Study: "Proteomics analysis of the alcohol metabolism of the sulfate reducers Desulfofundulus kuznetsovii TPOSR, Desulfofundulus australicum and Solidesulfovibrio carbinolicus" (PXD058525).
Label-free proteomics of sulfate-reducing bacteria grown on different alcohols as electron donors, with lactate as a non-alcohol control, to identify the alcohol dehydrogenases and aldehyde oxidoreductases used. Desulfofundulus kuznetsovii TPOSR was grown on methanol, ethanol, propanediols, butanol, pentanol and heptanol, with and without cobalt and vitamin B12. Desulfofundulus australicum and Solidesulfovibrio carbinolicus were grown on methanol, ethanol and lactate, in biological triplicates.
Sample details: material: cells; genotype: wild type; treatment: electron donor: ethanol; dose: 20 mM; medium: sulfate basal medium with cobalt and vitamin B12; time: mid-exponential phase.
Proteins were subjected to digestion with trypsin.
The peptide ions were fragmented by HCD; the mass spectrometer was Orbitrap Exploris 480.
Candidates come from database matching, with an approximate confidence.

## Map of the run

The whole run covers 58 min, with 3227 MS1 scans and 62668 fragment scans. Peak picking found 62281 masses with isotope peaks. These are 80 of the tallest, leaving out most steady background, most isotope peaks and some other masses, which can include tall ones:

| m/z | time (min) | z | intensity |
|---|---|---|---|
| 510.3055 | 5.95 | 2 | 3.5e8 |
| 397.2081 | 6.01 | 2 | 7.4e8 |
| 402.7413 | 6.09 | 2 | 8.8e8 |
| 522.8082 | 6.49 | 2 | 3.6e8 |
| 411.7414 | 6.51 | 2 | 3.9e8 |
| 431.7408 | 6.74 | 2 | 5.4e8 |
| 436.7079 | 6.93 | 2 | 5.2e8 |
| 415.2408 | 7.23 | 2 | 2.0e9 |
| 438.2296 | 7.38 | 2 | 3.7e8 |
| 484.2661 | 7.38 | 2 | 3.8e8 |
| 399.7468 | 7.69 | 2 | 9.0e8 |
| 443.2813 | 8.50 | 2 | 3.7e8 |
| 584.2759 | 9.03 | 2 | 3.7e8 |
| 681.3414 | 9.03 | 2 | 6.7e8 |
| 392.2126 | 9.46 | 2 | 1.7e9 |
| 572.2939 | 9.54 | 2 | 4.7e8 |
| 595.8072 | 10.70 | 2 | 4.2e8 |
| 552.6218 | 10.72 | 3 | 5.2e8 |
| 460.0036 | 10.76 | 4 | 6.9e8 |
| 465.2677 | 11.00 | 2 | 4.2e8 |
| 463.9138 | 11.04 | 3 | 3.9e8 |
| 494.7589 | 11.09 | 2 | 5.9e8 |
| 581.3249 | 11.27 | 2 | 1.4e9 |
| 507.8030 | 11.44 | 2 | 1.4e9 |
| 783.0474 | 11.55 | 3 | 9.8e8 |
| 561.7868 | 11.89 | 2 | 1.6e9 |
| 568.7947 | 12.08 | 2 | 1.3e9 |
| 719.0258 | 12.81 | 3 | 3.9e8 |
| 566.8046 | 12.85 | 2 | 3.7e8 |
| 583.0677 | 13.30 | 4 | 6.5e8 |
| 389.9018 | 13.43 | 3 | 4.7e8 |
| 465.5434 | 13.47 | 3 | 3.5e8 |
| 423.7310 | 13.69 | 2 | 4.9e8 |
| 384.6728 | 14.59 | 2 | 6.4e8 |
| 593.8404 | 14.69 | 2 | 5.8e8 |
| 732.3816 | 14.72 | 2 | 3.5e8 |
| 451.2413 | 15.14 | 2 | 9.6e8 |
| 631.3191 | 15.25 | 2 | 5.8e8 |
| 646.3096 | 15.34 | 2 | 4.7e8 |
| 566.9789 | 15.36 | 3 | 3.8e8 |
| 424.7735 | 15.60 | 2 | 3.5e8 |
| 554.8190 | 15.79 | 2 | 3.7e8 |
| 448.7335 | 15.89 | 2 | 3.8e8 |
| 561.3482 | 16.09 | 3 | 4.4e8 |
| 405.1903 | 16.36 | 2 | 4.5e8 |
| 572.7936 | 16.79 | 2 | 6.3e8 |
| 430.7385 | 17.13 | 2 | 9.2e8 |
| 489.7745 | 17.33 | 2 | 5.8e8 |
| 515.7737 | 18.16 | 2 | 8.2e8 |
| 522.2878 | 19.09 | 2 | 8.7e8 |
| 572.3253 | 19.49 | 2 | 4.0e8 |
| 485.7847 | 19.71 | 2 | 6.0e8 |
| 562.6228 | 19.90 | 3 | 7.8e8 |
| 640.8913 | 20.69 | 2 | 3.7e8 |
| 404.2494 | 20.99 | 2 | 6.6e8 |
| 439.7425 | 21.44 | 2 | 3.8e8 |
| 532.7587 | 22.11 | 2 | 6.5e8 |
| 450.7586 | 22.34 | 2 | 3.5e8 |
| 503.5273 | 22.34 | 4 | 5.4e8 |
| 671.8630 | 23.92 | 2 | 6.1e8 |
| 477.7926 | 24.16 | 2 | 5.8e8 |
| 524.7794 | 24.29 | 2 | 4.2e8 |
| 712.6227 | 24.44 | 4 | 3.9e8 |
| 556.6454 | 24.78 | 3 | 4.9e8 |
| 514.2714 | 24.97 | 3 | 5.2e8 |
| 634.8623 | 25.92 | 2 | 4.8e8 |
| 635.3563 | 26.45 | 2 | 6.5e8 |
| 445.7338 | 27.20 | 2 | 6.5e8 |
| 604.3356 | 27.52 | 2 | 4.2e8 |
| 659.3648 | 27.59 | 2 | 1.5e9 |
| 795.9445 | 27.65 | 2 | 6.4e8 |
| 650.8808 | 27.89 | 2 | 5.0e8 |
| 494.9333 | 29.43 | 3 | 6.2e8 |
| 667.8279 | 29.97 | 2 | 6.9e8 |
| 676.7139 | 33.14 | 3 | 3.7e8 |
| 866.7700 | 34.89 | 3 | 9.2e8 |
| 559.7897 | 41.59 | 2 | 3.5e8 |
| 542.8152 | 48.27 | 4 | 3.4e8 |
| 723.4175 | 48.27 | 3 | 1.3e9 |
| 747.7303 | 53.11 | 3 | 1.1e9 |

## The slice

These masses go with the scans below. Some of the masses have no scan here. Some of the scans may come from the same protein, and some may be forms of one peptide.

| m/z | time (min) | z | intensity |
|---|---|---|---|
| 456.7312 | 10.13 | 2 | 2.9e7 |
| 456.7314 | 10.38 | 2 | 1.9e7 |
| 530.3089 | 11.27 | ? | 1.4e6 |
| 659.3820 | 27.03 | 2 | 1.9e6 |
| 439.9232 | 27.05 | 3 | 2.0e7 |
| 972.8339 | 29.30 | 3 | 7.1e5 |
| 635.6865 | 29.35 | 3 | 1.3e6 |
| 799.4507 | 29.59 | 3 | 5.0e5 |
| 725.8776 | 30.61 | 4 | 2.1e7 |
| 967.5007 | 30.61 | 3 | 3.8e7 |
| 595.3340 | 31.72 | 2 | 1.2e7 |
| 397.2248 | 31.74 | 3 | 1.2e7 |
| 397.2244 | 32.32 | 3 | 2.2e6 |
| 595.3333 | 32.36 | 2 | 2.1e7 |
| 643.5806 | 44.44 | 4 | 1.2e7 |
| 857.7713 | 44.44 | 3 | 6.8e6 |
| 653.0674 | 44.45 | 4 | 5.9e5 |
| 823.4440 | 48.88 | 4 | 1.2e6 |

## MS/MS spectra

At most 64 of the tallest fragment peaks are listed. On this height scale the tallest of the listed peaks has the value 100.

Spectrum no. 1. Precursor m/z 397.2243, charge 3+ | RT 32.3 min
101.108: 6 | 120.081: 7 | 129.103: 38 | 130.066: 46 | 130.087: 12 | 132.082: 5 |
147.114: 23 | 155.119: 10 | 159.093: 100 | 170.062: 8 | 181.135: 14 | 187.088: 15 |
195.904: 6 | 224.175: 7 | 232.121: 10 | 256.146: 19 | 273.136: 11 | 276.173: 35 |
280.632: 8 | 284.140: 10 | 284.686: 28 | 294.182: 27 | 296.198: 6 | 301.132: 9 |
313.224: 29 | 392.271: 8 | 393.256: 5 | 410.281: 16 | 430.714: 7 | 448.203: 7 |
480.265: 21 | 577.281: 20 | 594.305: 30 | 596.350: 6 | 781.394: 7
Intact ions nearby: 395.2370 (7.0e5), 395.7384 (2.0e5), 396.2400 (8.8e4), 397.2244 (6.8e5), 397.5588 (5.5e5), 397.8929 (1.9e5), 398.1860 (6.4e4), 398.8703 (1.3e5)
Proposed peptides:
1) KLAPWNWFK [99%]
Source protein: Hsp20/alpha crystallin family protein (C3Y92_06030, A0A4V0YQM5, Solidesulfovibrio carbinolicus)
What each peak is: imm W = 159.093; y1-18 = 129.103; y2-18 = 276.173; y4 = 594.305; b3 = 313.224; y2 = 294.182; y1 = 147.114; y3 = 480.265; y4-17 = 577.281; int PW-28 = 256.146; b4 = 410.281; y1-17 = 130.087; int WN-28 = 273.136; int PW = 284.140; y3-17^2+ = 232.121; int WN = 301.132; b4-18 = 392.271; imm F = 120.081; int NWF = 448.203; b2-18 = 224.175; y6-17^2+ = 430.714; b5 = 596.350; b3-17 = 296.198; a1 = 101.108; b4-17 = 393.256

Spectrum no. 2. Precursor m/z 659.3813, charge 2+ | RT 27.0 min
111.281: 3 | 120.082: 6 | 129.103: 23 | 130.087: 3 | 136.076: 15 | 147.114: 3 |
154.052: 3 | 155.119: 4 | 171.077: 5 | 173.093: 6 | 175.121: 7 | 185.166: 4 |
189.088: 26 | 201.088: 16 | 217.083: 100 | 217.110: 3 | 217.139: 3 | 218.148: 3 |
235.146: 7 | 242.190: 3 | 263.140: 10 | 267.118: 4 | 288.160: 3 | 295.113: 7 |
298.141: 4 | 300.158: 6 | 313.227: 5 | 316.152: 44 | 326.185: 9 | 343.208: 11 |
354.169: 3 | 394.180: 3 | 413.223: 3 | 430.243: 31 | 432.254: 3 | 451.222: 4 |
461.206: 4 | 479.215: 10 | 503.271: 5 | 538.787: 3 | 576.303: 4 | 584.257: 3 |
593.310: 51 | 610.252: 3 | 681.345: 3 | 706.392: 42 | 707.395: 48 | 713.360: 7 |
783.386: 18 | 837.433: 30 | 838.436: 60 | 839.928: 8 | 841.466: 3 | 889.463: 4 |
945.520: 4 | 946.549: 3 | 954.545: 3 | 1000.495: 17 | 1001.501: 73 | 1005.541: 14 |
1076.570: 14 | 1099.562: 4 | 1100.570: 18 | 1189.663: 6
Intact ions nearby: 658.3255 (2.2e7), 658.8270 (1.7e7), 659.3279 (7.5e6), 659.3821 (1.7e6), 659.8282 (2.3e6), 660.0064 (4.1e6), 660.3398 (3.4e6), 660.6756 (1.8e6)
Proposed peptides:
1) KLAPWNWFKK [90%]
Source protein: Hsp20/alpha crystallin family protein (C3Y92_06030, A0A4V0YQM5, Solidesulfovibrio carbinolicus)
What each peak is: y1-18 = 129.103; y7 = 1005.541; y8 = 1076.570; y9 = 1189.663; imm F = 120.082; b3 = 313.227; y7^2+ = 503.271; y8^2+ = 538.787; y1 = 147.114; y1-17 = 130.087; b2 = 242.190
Another precursor seems to contribute: SEVYMLYSPAR [z=2] - y1 = 175.121; b2 = 217.083; b3 = 316.152; y4 = 430.243; b4 = 479.215; y5 = 593.310; y6 = 706.392; y7 = 837.433; y8 = 1000.495; y9 = 1099.562

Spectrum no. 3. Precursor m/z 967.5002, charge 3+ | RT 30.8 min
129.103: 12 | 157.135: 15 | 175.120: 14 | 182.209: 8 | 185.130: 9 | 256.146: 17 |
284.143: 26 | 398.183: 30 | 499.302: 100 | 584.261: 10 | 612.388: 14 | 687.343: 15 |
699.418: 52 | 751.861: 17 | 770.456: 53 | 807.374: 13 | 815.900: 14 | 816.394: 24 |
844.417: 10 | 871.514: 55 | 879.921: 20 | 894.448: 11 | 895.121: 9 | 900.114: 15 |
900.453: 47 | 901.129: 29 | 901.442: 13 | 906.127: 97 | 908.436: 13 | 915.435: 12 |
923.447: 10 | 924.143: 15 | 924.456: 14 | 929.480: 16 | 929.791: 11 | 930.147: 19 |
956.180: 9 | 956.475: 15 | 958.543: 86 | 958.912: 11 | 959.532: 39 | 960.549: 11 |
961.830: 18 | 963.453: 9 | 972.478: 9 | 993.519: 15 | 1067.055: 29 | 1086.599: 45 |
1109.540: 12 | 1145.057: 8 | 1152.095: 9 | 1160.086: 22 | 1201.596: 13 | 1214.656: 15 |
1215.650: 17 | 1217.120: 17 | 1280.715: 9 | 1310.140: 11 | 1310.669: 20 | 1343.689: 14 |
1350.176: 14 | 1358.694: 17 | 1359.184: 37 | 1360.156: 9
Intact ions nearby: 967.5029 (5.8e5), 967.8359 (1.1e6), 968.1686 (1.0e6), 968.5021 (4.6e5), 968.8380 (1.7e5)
Proposed peptides:
1) LAPWNWFKKEQEEQQSTASLPVQR [99%]
Source protein: Hsp20/alpha crystallin family protein (C3Y92_06030, A0A4V0YQM5, Solidesulfovibrio carbinolicus)
What each peak is: y4 = 499.302; y22^3+ = 906.127; y9 = 958.543; y8 = 871.514; y7 = 770.456; y6 = 699.418; y10 = 1086.599; y22^2+ isotope = 1359.184; int PWN = 398.183; y18^2+ = 1067.055; int PW = 284.143; y19^2+ = 1160.086; prec-17^3+ = 961.830; y20^2+ = 1217.120; int PW-28 = 256.146; y22^2+ = 1358.694; y11 isotope = 1215.650; y16^2+ = 929.480; y11 = 1214.656; a2 = 157.135; y17^2+ = 993.519; y22-17^2+ = 1350.176; y12 = 1343.689; y1 = 175.120; y5 = 612.388; b20^2+ = 1201.596; y21^2+ = 1310.140; int PWNW = 584.261; b15-17^2+ = 963.453; b2 = 185.130; b19^2+ = 1145.057

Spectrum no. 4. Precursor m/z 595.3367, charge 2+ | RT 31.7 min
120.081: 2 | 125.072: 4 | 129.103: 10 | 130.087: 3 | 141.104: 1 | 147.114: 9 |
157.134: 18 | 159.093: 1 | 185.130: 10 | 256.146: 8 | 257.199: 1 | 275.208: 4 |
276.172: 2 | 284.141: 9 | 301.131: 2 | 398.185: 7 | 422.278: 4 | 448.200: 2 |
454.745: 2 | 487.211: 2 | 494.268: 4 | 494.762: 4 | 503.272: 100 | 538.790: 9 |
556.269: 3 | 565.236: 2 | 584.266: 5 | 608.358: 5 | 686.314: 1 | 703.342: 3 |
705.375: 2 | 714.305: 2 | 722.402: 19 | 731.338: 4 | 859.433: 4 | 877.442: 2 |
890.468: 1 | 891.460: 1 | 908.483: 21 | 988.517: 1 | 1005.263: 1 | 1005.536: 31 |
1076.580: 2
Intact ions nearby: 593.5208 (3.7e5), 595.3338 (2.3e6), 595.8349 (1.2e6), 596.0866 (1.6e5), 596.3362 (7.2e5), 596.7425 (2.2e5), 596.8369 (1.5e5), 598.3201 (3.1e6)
Against scan 2, this peptide measures about 128.09 Da lighter. Recurring here: that scan's y1, y7, y7^2+, y8 and y8^2+.
Proposed peptides:
1) LAPWNWFKK [90%]
Source protein: Hsp20/alpha crystallin family protein (C3Y92_06030, A0A4V0YQM5, Solidesulfovibrio carbinolicus)
What each peak is: y7^2+ = 503.272; y7 = 1005.536; y6 = 908.483; y5 = 722.402; a2 = 157.134; b2 = 185.130; y1-18 = 129.103; y8^2+ = 538.790; int PW = 284.141; y1 = 147.114; int PW-28 = 256.146; int PWN = 398.185; int PWNW = 584.266; y4 = 608.358; int PWNWF = 731.338; y7-17^2+ = 494.762; int PWNWFK = 859.433; y2 = 275.208; y3 = 422.278; y1-17 = 130.087; int WN = 301.131; y6^2+ = 454.745; int FK = 276.172; imm F = 120.081; int NWF = 448.200; y8 = 1076.580; y5-17 = 705.375; int WNW = 487.211; y6-17 = 891.460; imm W = 159.093; y2-18 = 257.199; y7-17 = 988.517

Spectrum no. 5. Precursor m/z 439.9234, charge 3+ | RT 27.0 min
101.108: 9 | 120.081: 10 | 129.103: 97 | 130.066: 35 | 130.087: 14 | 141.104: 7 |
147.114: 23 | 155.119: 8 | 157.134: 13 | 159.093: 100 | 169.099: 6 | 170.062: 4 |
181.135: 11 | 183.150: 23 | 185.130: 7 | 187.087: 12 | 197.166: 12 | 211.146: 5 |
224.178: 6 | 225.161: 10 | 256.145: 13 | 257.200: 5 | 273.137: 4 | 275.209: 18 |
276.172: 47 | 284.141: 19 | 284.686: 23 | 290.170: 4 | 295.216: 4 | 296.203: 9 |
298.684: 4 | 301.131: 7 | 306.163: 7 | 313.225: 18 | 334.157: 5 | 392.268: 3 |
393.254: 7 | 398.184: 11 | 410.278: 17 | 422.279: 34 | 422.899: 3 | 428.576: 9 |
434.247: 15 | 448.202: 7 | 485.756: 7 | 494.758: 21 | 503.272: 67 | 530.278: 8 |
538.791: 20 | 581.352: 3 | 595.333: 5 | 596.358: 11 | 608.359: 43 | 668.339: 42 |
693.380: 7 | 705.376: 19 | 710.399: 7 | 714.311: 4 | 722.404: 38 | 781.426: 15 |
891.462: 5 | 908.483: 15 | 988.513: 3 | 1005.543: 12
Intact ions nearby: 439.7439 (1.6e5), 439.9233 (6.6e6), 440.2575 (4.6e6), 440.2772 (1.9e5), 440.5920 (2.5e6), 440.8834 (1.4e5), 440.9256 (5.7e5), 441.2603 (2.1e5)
Same neutral mass as scan 2, in a different charge state and at about the same time. Shared peaks include scan 2's b3, y1, y7, y7^2+ and y8^2+.
Proposed peptides:
1) KLAPWNWFKK [99%]
Source protein: Hsp20/alpha crystallin family protein (C3Y92_06030, A0A4V0YQM5, Solidesulfovibrio carbinolicus)
What each peak is: imm W = 159.093; y1-18 = 129.103; y7^2+ = 503.272; int FK = 276.172; y4 = 608.359; y5 = 722.404; y3 = 422.279; y1 = 147.114; y7-17^2+ = 494.758; y8^2+ = 538.791; y5-17 = 705.376; int PW = 284.141; y2 = 275.209; b3 = 313.225; b4 = 410.278; y6 = 908.483; prec-17^3+ = 434.247; y1-17 = 130.087; int PW-28 = 256.145; int LA-28 = 157.134; y7 = 1005.543; b5 = 596.358; int PWN = 398.184; b2-17 = 225.161; imm F = 120.081; b3-17 = 296.203; a1 = 101.108; y8-17^2+ = 530.278; int NWF = 448.202; b6 = 710.399; b6-17 = 693.380; int LA = 185.130; int WF-28 = 306.163; b4-17 = 393.254; int AP-28 = 141.104; int WN = 301.131; b2-18 = 224.178; int AP = 169.099; y2-18 = 257.200; y9^2+ = 595.333; int WF = 334.157; y6-17 = 891.462; b3-18 = 295.216; int WN-28 = 273.137; b5^2+ = 298.684; b5-17^2+ = 290.170; y7-17 = 988.513; b4-18 = 392.268

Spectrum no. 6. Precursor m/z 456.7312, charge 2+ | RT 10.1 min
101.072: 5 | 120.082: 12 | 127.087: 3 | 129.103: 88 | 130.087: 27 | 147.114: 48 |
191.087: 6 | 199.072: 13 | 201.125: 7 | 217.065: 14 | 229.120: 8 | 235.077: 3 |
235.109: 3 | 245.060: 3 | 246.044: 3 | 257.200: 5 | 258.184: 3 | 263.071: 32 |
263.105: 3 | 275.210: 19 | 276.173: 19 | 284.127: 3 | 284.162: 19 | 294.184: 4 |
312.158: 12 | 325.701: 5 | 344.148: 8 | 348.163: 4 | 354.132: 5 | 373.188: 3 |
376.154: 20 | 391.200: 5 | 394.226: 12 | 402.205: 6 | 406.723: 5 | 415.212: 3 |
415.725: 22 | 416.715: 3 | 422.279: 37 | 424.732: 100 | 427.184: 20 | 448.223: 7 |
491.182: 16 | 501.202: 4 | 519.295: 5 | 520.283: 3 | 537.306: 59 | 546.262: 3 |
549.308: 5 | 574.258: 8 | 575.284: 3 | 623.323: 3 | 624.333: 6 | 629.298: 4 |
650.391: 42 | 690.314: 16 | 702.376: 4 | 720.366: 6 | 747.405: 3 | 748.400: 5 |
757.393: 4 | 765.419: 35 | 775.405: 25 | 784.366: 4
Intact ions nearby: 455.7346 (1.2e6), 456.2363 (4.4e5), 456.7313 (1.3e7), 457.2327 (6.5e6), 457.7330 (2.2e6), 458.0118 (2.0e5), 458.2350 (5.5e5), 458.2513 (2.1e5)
Proposed peptides:
1) M[Oxidation]DIDFKK [99%]
Source protein: Hsp20/alpha crystallin family protein (C3Y92_06030, A0A4V0YQM5, Solidesulfovibrio carbinolicus)
What each peak is: prec-64^2+ = 424.732; y1-18 = 129.103; y4 = 537.306; y1 = 147.114; y5 = 650.391; y3 = 422.279; y6 = 765.419; b2 = 263.071; y1-17 = 130.087; b4-64 = 427.184; b3 = 376.154; y2 = 275.210; int FK = 276.173; b4 = 491.182; b2-64 = 199.072; b3-64 = 312.158; imm F = 120.082; int DID = 344.148; b5-64 = 574.258; int DI = 229.120; int DI-28 = 201.125; prec-17^2+ = 448.223; y5^2+ = 325.701; y4-18 = 519.295; y2-18 = 257.200; int DFK = 391.200; a3 = 348.163; int DF-28 = 235.109; a2 = 235.077; b2-18 = 245.060; y4-17 = 520.283; y2-17 = 258.184; int DF = 263.105; y6-18 = 747.405

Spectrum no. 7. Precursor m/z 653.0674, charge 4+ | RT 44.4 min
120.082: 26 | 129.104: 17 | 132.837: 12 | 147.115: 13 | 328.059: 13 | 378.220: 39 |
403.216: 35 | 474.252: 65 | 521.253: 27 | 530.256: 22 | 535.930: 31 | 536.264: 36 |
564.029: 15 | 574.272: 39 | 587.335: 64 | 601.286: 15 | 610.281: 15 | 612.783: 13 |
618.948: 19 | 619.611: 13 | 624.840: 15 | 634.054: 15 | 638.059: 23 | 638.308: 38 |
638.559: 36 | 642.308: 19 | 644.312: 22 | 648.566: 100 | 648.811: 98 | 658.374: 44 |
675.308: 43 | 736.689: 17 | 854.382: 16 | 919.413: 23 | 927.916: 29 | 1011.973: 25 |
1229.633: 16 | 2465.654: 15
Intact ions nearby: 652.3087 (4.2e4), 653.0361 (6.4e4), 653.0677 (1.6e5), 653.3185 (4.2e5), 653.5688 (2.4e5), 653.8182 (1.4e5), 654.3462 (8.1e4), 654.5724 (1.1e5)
Proposed peptides: unidentified

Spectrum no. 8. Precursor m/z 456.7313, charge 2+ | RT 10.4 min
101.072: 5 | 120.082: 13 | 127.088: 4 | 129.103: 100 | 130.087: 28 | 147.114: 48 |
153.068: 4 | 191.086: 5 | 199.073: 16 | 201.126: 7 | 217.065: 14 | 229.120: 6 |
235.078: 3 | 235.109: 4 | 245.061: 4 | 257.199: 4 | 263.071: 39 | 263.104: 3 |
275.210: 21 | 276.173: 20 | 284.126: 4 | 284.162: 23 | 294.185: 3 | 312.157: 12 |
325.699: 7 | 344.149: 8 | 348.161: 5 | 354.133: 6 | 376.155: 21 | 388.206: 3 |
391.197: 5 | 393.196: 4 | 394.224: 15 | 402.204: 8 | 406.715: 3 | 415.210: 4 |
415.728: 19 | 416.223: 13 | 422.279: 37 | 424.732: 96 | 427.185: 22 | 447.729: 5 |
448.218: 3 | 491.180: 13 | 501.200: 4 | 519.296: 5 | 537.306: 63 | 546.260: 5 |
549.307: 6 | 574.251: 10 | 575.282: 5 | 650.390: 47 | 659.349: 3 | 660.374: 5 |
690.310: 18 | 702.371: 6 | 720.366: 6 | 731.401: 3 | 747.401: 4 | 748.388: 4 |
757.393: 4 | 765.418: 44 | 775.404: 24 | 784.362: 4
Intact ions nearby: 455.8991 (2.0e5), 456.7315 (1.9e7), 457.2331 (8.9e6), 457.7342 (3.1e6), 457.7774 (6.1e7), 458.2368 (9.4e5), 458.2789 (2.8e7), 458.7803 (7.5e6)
The same precursor as scan 6 and at about the same time. The peaks in common include scan 6's b4, y1, y2, y3, y4, y5, y5^2+ and y6.
Proposed peptides:
1) M[Oxidation]DIDFKK [99%]
Source protein: Hsp20/alpha crystallin family protein (C3Y92_06030, A0A4V0YQM5, Solidesulfovibrio carbinolicus)
What each peak is: y1-18 = 129.103; prec-64^2+ = 424.732; y4 = 537.306; y1 = 147.114; y5 = 650.390; y6 = 765.418; b2 = 263.071; y3 = 422.279; y1-17 = 130.087; b4-64 = 427.185; y2 = 275.210; b3 = 376.155; int FK = 276.173; b2-64 = 199.073; b4 = 491.180; imm F = 120.082; b3-64 = 312.157; b5-64 = 574.251; int DID = 344.149; int DI-28 = 201.126; y5^2+ = 325.699; int DI = 229.120; y4-18 = 519.296; prec-18^2+ = 447.729; a3 = 348.161; int DFK = 391.197; y2-18 = 257.199; b2-18 = 245.061; int DF-28 = 235.109; y6-17 = 748.388; y6-18 = 747.401; int DF = 263.104; prec-17^2+ = 448.218; a2 = 235.078

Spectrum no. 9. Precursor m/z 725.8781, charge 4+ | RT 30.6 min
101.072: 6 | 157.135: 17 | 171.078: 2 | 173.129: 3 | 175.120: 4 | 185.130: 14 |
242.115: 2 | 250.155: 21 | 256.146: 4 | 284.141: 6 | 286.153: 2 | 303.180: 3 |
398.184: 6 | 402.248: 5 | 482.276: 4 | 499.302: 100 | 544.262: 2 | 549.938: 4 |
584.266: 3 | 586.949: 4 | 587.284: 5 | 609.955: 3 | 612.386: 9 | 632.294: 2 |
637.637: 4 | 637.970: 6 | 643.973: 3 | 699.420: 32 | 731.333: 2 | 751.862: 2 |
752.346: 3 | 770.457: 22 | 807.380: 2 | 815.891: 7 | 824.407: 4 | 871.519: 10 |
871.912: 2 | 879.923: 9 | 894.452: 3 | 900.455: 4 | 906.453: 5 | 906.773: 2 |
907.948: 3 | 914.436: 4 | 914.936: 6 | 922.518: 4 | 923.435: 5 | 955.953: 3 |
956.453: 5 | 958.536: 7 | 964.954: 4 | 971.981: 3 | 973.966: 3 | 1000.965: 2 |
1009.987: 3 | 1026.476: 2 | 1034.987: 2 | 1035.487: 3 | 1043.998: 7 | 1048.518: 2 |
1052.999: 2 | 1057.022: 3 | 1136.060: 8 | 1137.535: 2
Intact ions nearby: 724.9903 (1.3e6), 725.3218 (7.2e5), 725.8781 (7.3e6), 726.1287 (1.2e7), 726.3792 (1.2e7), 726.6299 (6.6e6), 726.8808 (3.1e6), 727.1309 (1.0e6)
Same neutral mass as scan 3, at another charge and at about the same time. The peaks in common include scan 3's b2, y1, y4, y5, y6, y7 and y9.
Proposed peptides:
1) LAPWNWFKKEQEEQQSTASLPVQR [90%]
Source protein: Hsp20/alpha crystallin family protein (C3Y92_06030, A0A4V0YQM5, Solidesulfovibrio carbinolicus)
What each peak is: y4 = 499.302; y6 = 699.420; y7 = 770.457; y4^2+ = 250.155; a2 = 157.135; b2 = 185.130; y5 = 612.386; b19-18^2+ = 1136.060; y9 = 958.536; int PW = 284.141; int PWN = 398.184; imm Q = 101.072; y3 = 402.248; y4-17 = 482.276; y1 = 175.120; int PW-28 = 256.146; b15^2+ = 971.981; b17-18^2+ = 1057.022; y2 = 303.180; int PWNW = 584.266; b14^2+ = 907.948; int PWNWF = 731.333; y2-17 = 286.153

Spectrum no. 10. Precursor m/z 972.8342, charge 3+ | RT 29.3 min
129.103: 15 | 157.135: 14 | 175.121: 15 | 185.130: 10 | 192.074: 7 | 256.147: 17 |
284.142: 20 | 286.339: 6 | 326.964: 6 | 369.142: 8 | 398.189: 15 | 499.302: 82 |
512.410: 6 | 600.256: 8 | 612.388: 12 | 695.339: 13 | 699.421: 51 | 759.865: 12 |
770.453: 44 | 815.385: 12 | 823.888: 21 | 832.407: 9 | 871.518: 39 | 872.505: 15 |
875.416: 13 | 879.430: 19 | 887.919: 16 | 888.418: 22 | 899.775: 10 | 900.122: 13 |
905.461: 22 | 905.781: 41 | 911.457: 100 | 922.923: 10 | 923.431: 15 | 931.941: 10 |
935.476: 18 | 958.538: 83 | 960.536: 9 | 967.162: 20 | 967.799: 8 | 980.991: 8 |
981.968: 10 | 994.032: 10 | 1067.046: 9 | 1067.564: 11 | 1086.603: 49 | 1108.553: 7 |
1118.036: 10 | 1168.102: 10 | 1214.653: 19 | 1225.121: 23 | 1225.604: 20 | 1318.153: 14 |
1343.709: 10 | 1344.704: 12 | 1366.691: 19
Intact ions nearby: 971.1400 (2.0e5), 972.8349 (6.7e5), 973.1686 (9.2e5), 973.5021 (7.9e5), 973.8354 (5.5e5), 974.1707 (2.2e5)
Against scan 9, this peptide measures about 16.00 Da heavier. Shared peaks include scan 9's b2, y1, y4, y5, y6, y7 and y9.
Proposed peptides:
1) LAPWNW[Oxidation]FKKEQEEQQSTASLPVQR [75%]
Source protein: Hsp20/alpha crystallin family protein (C3Y92_06030, A0A4V0YQM5, Solidesulfovibrio carbinolicus), if the peptide is right
What each peak is: y22^3+ = 911.457; y9 = 958.538; y4 = 499.302; y6 = 699.421; y10 = 1086.603; y7 = 770.453; y8 = 871.518; y20^2+ = 1225.121; prec-17^3+ = 967.162; int PW = 284.142; y11 = 1214.653; y22^2+ = 1366.691; int PW-28 = 256.147; int PWN = 398.189; y1 = 175.121; a2 = 157.135; y21^2+ = 1318.153; y12 isotope = 1344.704; y5 = 612.388; b2 = 185.130; y19^2+ = 1168.102; y12 = 1343.709; y18^2+ = 1067.046

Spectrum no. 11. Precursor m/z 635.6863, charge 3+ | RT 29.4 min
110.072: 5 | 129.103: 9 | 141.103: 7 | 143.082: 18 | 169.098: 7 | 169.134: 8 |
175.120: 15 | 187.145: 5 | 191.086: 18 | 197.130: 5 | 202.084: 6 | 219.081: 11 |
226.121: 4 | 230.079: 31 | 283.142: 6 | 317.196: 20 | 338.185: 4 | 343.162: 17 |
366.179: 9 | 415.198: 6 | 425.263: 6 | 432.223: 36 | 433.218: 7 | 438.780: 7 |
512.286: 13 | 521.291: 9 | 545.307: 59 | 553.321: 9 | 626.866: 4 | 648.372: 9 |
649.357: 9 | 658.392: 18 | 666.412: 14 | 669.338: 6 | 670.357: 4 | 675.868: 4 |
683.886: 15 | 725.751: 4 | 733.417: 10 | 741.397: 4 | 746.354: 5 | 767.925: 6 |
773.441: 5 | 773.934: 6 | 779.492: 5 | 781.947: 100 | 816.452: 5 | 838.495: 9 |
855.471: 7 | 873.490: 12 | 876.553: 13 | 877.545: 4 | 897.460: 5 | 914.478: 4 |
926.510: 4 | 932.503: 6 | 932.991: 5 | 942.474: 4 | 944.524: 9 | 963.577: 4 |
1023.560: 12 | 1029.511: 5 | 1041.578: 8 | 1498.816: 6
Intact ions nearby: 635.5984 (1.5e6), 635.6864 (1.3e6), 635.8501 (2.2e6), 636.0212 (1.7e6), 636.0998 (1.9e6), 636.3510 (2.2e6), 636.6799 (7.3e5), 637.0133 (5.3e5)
Proposed peptides: unknown

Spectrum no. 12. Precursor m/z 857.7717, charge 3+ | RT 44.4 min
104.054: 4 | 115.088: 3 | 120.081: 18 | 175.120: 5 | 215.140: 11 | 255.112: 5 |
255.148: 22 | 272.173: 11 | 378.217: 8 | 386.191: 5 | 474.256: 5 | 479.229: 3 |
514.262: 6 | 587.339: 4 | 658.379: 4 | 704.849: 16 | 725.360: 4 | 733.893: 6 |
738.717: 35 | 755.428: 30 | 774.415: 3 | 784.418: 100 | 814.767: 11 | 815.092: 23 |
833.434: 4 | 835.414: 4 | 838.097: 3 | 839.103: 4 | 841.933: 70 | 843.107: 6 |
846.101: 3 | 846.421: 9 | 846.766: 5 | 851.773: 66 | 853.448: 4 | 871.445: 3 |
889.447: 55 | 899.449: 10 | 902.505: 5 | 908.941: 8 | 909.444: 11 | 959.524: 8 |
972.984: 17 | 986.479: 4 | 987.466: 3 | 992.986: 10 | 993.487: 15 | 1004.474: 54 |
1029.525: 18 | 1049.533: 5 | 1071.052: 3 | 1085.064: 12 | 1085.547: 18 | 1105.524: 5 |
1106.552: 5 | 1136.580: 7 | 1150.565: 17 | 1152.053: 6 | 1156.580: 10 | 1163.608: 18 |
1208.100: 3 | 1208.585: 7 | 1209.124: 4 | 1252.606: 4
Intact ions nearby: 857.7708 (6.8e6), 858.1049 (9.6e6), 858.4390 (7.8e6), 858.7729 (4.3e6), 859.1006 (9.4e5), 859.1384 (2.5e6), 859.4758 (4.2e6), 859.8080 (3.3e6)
Proposed peptides:
1) EIDRLFDDTFRGFGFPALAMPR [99%]
Source protein: Hsp20/alpha crystallin family protein (C3Y92_06030, A0A4V0YQM5, Solidesulfovibrio carbinolicus)
What each peak is: y14^2+ = 784.418; y15^2+ = 841.933; prec-18^3+ = 851.773; b7 = 889.447; b8 = 1004.474; y19^3+ = 738.717; y7 = 755.428; y2-17 = 255.148; imm F = 120.081; y18^2+ = 1029.525; y11 = 1163.608; b20^2+ = 1150.565; y17^2+ = 972.984; b11^2+ = 704.849; b17^2+ isotope = 993.487; b19^2+ = 1085.064; b15^2+ isotope = 909.444; a2 = 215.140; y2 = 272.173; b17^2+ = 992.986; y16^2+ = 899.449; y20-17^2+ = 1156.580; y7^2+ = 378.217; y9 = 959.524; b15^2+ = 908.941; b4 = 514.262; y13^2+ = 733.893; b9 = 1105.524; y3-17 = 386.191; b18^2+ = 1049.533; y1 = 175.120; y4 = 474.256; y8 = 902.505; y6 = 658.379; b14^2+ = 835.414; y5 = 587.339; imm M = 104.054; b8-18 = 986.479; b10 = 1252.606; b7-18 = 871.445; b6 = 774.415

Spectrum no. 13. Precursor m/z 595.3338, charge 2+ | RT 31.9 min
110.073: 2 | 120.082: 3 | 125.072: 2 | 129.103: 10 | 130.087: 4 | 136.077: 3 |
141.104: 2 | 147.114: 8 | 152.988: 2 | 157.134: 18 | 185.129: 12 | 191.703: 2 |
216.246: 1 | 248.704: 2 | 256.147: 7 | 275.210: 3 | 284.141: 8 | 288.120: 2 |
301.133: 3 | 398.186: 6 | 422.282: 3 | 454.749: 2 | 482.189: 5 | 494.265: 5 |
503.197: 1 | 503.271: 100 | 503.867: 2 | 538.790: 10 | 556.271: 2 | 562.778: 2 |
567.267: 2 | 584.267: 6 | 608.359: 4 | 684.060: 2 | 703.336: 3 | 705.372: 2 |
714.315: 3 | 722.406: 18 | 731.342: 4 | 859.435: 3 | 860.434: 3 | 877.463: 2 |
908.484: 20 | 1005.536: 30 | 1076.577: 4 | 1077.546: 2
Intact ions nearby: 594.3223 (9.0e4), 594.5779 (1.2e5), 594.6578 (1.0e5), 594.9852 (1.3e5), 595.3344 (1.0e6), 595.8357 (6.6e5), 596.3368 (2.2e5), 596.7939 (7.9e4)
The same precursor as scan 4 and at about the same time. The peaks in common include scan 4's y4, y5, y6, y6^2+, y7, y7^2+, y8 and y8^2+.
Proposed peptides:
1) LAPWNWFKK [99%]
Source protein: Hsp20/alpha crystallin family protein (C3Y92_06030, A0A4V0YQM5, Solidesulfovibrio carbinolicus)
What each peak is: y7^2+ = 503.271; y7 = 1005.536; y6 = 908.484; y5 = 722.406; a2 = 157.134; b2 = 185.129; y8^2+ = 538.790; y1-18 = 129.103; int PW = 284.141; y1 = 147.114; int PW-28 = 256.147; int PWNW = 584.267; int PWN = 398.186; y4 = 608.359; y1-17 = 130.087; y8 = 1076.577; y2 = 275.210; int WN = 301.133; imm F = 120.082; y3 = 422.282; int PWNWFK = 859.435; y6^2+ = 454.749; y5-17 = 705.372

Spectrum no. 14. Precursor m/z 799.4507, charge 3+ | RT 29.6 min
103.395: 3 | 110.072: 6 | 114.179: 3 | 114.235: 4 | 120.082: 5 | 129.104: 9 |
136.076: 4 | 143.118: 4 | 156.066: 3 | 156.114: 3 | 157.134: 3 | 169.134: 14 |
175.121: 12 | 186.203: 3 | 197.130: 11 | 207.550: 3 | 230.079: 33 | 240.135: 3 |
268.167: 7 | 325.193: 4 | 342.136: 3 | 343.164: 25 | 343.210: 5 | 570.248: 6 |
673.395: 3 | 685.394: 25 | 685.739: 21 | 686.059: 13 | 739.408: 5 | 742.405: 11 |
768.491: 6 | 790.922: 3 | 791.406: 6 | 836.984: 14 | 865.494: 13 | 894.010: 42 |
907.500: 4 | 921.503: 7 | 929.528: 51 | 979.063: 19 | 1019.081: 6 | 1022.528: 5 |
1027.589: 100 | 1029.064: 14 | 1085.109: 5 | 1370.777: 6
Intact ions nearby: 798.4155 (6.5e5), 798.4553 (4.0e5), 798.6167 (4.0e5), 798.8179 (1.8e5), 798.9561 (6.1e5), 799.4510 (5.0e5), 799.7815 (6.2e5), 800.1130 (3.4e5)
Proposed peptides:
1) NDLPVAGGPVSPILQLHREIDR [90%]
Source protein: Hsp20/alpha crystallin family protein (C3Y92_06030, A0A4V0YQM5, Solidesulfovibrio carbinolicus)
What each peak is: y19^2+ = 1027.589; y17^2+ = 929.528; y16^2+ = 894.010; b2 = 230.079; b3 = 343.164; y19^3+ = 685.394; y18^2+ = 979.063; int PV-28 = 169.134; y14^2+ = 836.984; y15^2+ = 865.494; y1 = 175.121; int PV = 197.130; int PVA = 268.167; y7-17 = 921.503; y19-17^2+ = 1019.081; imm H = 110.072

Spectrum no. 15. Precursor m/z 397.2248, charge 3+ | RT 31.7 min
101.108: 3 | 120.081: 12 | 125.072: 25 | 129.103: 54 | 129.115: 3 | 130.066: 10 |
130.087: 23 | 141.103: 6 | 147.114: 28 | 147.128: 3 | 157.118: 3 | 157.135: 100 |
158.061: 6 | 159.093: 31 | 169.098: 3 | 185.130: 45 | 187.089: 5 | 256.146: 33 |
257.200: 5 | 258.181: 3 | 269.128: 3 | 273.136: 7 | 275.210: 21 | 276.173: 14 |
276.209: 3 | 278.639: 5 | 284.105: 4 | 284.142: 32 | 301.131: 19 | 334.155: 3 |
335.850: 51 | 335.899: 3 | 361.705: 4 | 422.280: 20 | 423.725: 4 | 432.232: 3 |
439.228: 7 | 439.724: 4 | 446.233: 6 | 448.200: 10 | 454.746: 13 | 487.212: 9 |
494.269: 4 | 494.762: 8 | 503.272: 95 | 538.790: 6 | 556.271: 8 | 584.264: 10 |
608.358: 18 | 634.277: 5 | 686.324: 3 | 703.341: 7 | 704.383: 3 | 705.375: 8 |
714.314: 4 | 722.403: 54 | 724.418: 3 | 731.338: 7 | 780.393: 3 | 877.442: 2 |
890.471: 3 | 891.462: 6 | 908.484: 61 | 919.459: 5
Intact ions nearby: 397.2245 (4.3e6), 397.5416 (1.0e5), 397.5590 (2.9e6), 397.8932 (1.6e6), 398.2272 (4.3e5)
The same neutral mass as scan 13, in a different charge state and at about the same time. Shared peaks include scan 13's y2, y3, y4, y5, y6, y6^2+, y7^2+ and y8^2+.
Proposed peptides:
1) LAPWNWFKK [99%]
Source protein: Hsp20/alpha crystallin family protein (C3Y92_06030, A0A4V0YQM5, Solidesulfovibrio carbinolicus)
What each peak is: a2 = 157.135; y7^2+ = 503.272; y6 = 908.484; y5 = 722.403; y1-18 = 129.103; y7^3+ = 335.850; b2 = 185.130; int PW-28 = 256.146; int PW = 284.142; imm W = 159.093; y1 = 147.114; y1-17 = 130.087; y2 = 275.210; y3 = 422.280; int WN = 301.131; y4 = 608.358; int FK = 276.173; y6^2+ = 454.746; imm F = 120.081; int PWNW = 584.264; int NWF = 448.200; int WNW = 487.212; y7-17^2+ = 494.762; y5-17 = 705.375; int PWNWF = 731.338; int WN-28 = 273.136; y6-17^2+ = 446.233; y6-17 = 891.462; y8^2+ = 538.790; int AP-28 = 141.103; int WNWF = 634.277; y2-18 = 257.200; y5^2+ = 361.705; int AP = 169.098; int WF = 334.155; y2-17 = 258.181; imm K = 101.108

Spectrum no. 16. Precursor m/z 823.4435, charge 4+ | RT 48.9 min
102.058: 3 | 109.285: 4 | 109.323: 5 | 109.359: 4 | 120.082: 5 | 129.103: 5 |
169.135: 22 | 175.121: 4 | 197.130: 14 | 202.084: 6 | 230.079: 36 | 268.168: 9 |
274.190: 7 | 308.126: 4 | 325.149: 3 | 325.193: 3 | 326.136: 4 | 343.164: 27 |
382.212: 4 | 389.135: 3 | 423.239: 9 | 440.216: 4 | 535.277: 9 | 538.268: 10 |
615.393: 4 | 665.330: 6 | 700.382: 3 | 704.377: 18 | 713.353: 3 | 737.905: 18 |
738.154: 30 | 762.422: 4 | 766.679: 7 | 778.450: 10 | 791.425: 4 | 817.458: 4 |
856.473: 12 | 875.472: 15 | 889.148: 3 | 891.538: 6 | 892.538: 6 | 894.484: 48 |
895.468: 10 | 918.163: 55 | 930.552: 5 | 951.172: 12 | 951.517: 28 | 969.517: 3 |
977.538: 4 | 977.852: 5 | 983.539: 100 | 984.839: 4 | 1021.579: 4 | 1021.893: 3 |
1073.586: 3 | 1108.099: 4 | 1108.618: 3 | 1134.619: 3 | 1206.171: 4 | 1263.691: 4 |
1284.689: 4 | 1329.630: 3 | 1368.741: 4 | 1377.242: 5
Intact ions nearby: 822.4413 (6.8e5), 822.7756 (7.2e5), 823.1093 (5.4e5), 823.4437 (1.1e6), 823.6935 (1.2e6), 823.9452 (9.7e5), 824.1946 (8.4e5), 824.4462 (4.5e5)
Against scan 14, the neutral mass is about 894.41 Da heavier. Recurring here: scan 14's b2, b3 and y1. Moved by the same mass, divided by the ion's charge: that scan's y19^3+ to 983.539 (y26^3+ here).
Proposed peptides:
1) NDLPVAGGPVSPILQLHREIDRLFDDTFR [90%]
Source protein: Hsp20/alpha crystallin family protein (C3Y92_06030, A0A4V0YQM5, Solidesulfovibrio carbinolicus)
What each peak is: y26^3+ = 983.539; y24^3+ = 918.163; y23^3+ = 894.484; b2 = 230.079; y26^4+ isotope = 738.154; b3 = 343.164; int PV-28 = 169.135; y26^4+ = 737.905; y22^3+ = 875.472; int PV = 197.130; y25^3+ = 951.172; y21^3+ = 856.473; y4 = 538.268; y3 = 423.239; int PVA = 268.168; y8^2+ = 535.277; a2 = 202.084; b25^2+ = 1377.242; imm F = 120.082; b4 = 440.216; int PVAGG = 382.212; b3-17 = 326.136; b25-17^2+ = 1368.741; y1 = 175.121; b3-18 = 325.149

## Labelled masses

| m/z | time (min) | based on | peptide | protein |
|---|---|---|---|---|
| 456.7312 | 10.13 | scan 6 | M[Oxidation]DIDFKK | Hsp20/alpha crystallin family protein (A0A4V0YQM5) |
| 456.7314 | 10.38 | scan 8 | M[Oxidation]DIDFKK | Hsp20/alpha crystallin family protein (A0A4V0YQM5) |
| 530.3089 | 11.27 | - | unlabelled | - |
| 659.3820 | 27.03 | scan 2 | KLAPWNWFKK | Hsp20/alpha crystallin family protein (A0A4V0YQM5) |
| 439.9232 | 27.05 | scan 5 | KLAPWNWFKK | Hsp20/alpha crystallin family protein (A0A4V0YQM5) |
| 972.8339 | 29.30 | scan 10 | LAPWNW[Oxidation]FKKEQEEQQSTASLPVQR (uncertain) | Hsp20/alpha crystallin family protein (A0A4V0YQM5), if the peptide is right |
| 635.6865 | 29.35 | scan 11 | unlabelled | - |
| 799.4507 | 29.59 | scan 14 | NDLPVAGGPVSPILQLHREIDR | Hsp20/alpha crystallin family protein (A0A4V0YQM5) |
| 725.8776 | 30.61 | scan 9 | LAPWNWFKKEQEEQQSTASLPVQR | Hsp20/alpha crystallin family protein (A0A4V0YQM5) |
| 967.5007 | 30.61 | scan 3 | LAPWNWFKKEQEEQQSTASLPVQR | Hsp20/alpha crystallin family protein (A0A4V0YQM5) |
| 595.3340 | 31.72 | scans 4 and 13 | LAPWNWFKK | Hsp20/alpha crystallin family protein (A0A4V0YQM5) |
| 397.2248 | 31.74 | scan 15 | LAPWNWFKK | Hsp20/alpha crystallin family protein (A0A4V0YQM5) |
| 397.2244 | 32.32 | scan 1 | KLAPWNWFK | Hsp20/alpha crystallin family protein (A0A4V0YQM5) |
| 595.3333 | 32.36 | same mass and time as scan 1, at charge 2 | KLAPWNWFK | Hsp20/alpha crystallin family protein (A0A4V0YQM5) |
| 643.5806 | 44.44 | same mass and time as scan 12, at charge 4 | EIDRLFDDTFRGFGFPALAMPR | Hsp20/alpha crystallin family protein (A0A4V0YQM5) |
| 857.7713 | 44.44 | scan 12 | EIDRLFDDTFRGFGFPALAMPR | Hsp20/alpha crystallin family protein (A0A4V0YQM5) |
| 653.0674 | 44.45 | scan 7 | unlabelled | - |
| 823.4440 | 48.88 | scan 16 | NDLPVAGGPVSPILQLHREIDRLFDDTFR | Hsp20/alpha crystallin family protein (A0A4V0YQM5) |

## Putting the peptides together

- Scans 1, 2, 3, 4, 5, 6, 8, 9, 12, 13, 14, 15 and 16: 8 peptides of Hsp20/alpha crystallin family protein (C3Y92_06030, A0A4V0YQM5, Solidesulfovibrio carbinolicus). These scans cover residues 1-71 of its 189 residues. Scan 10 may belong here too.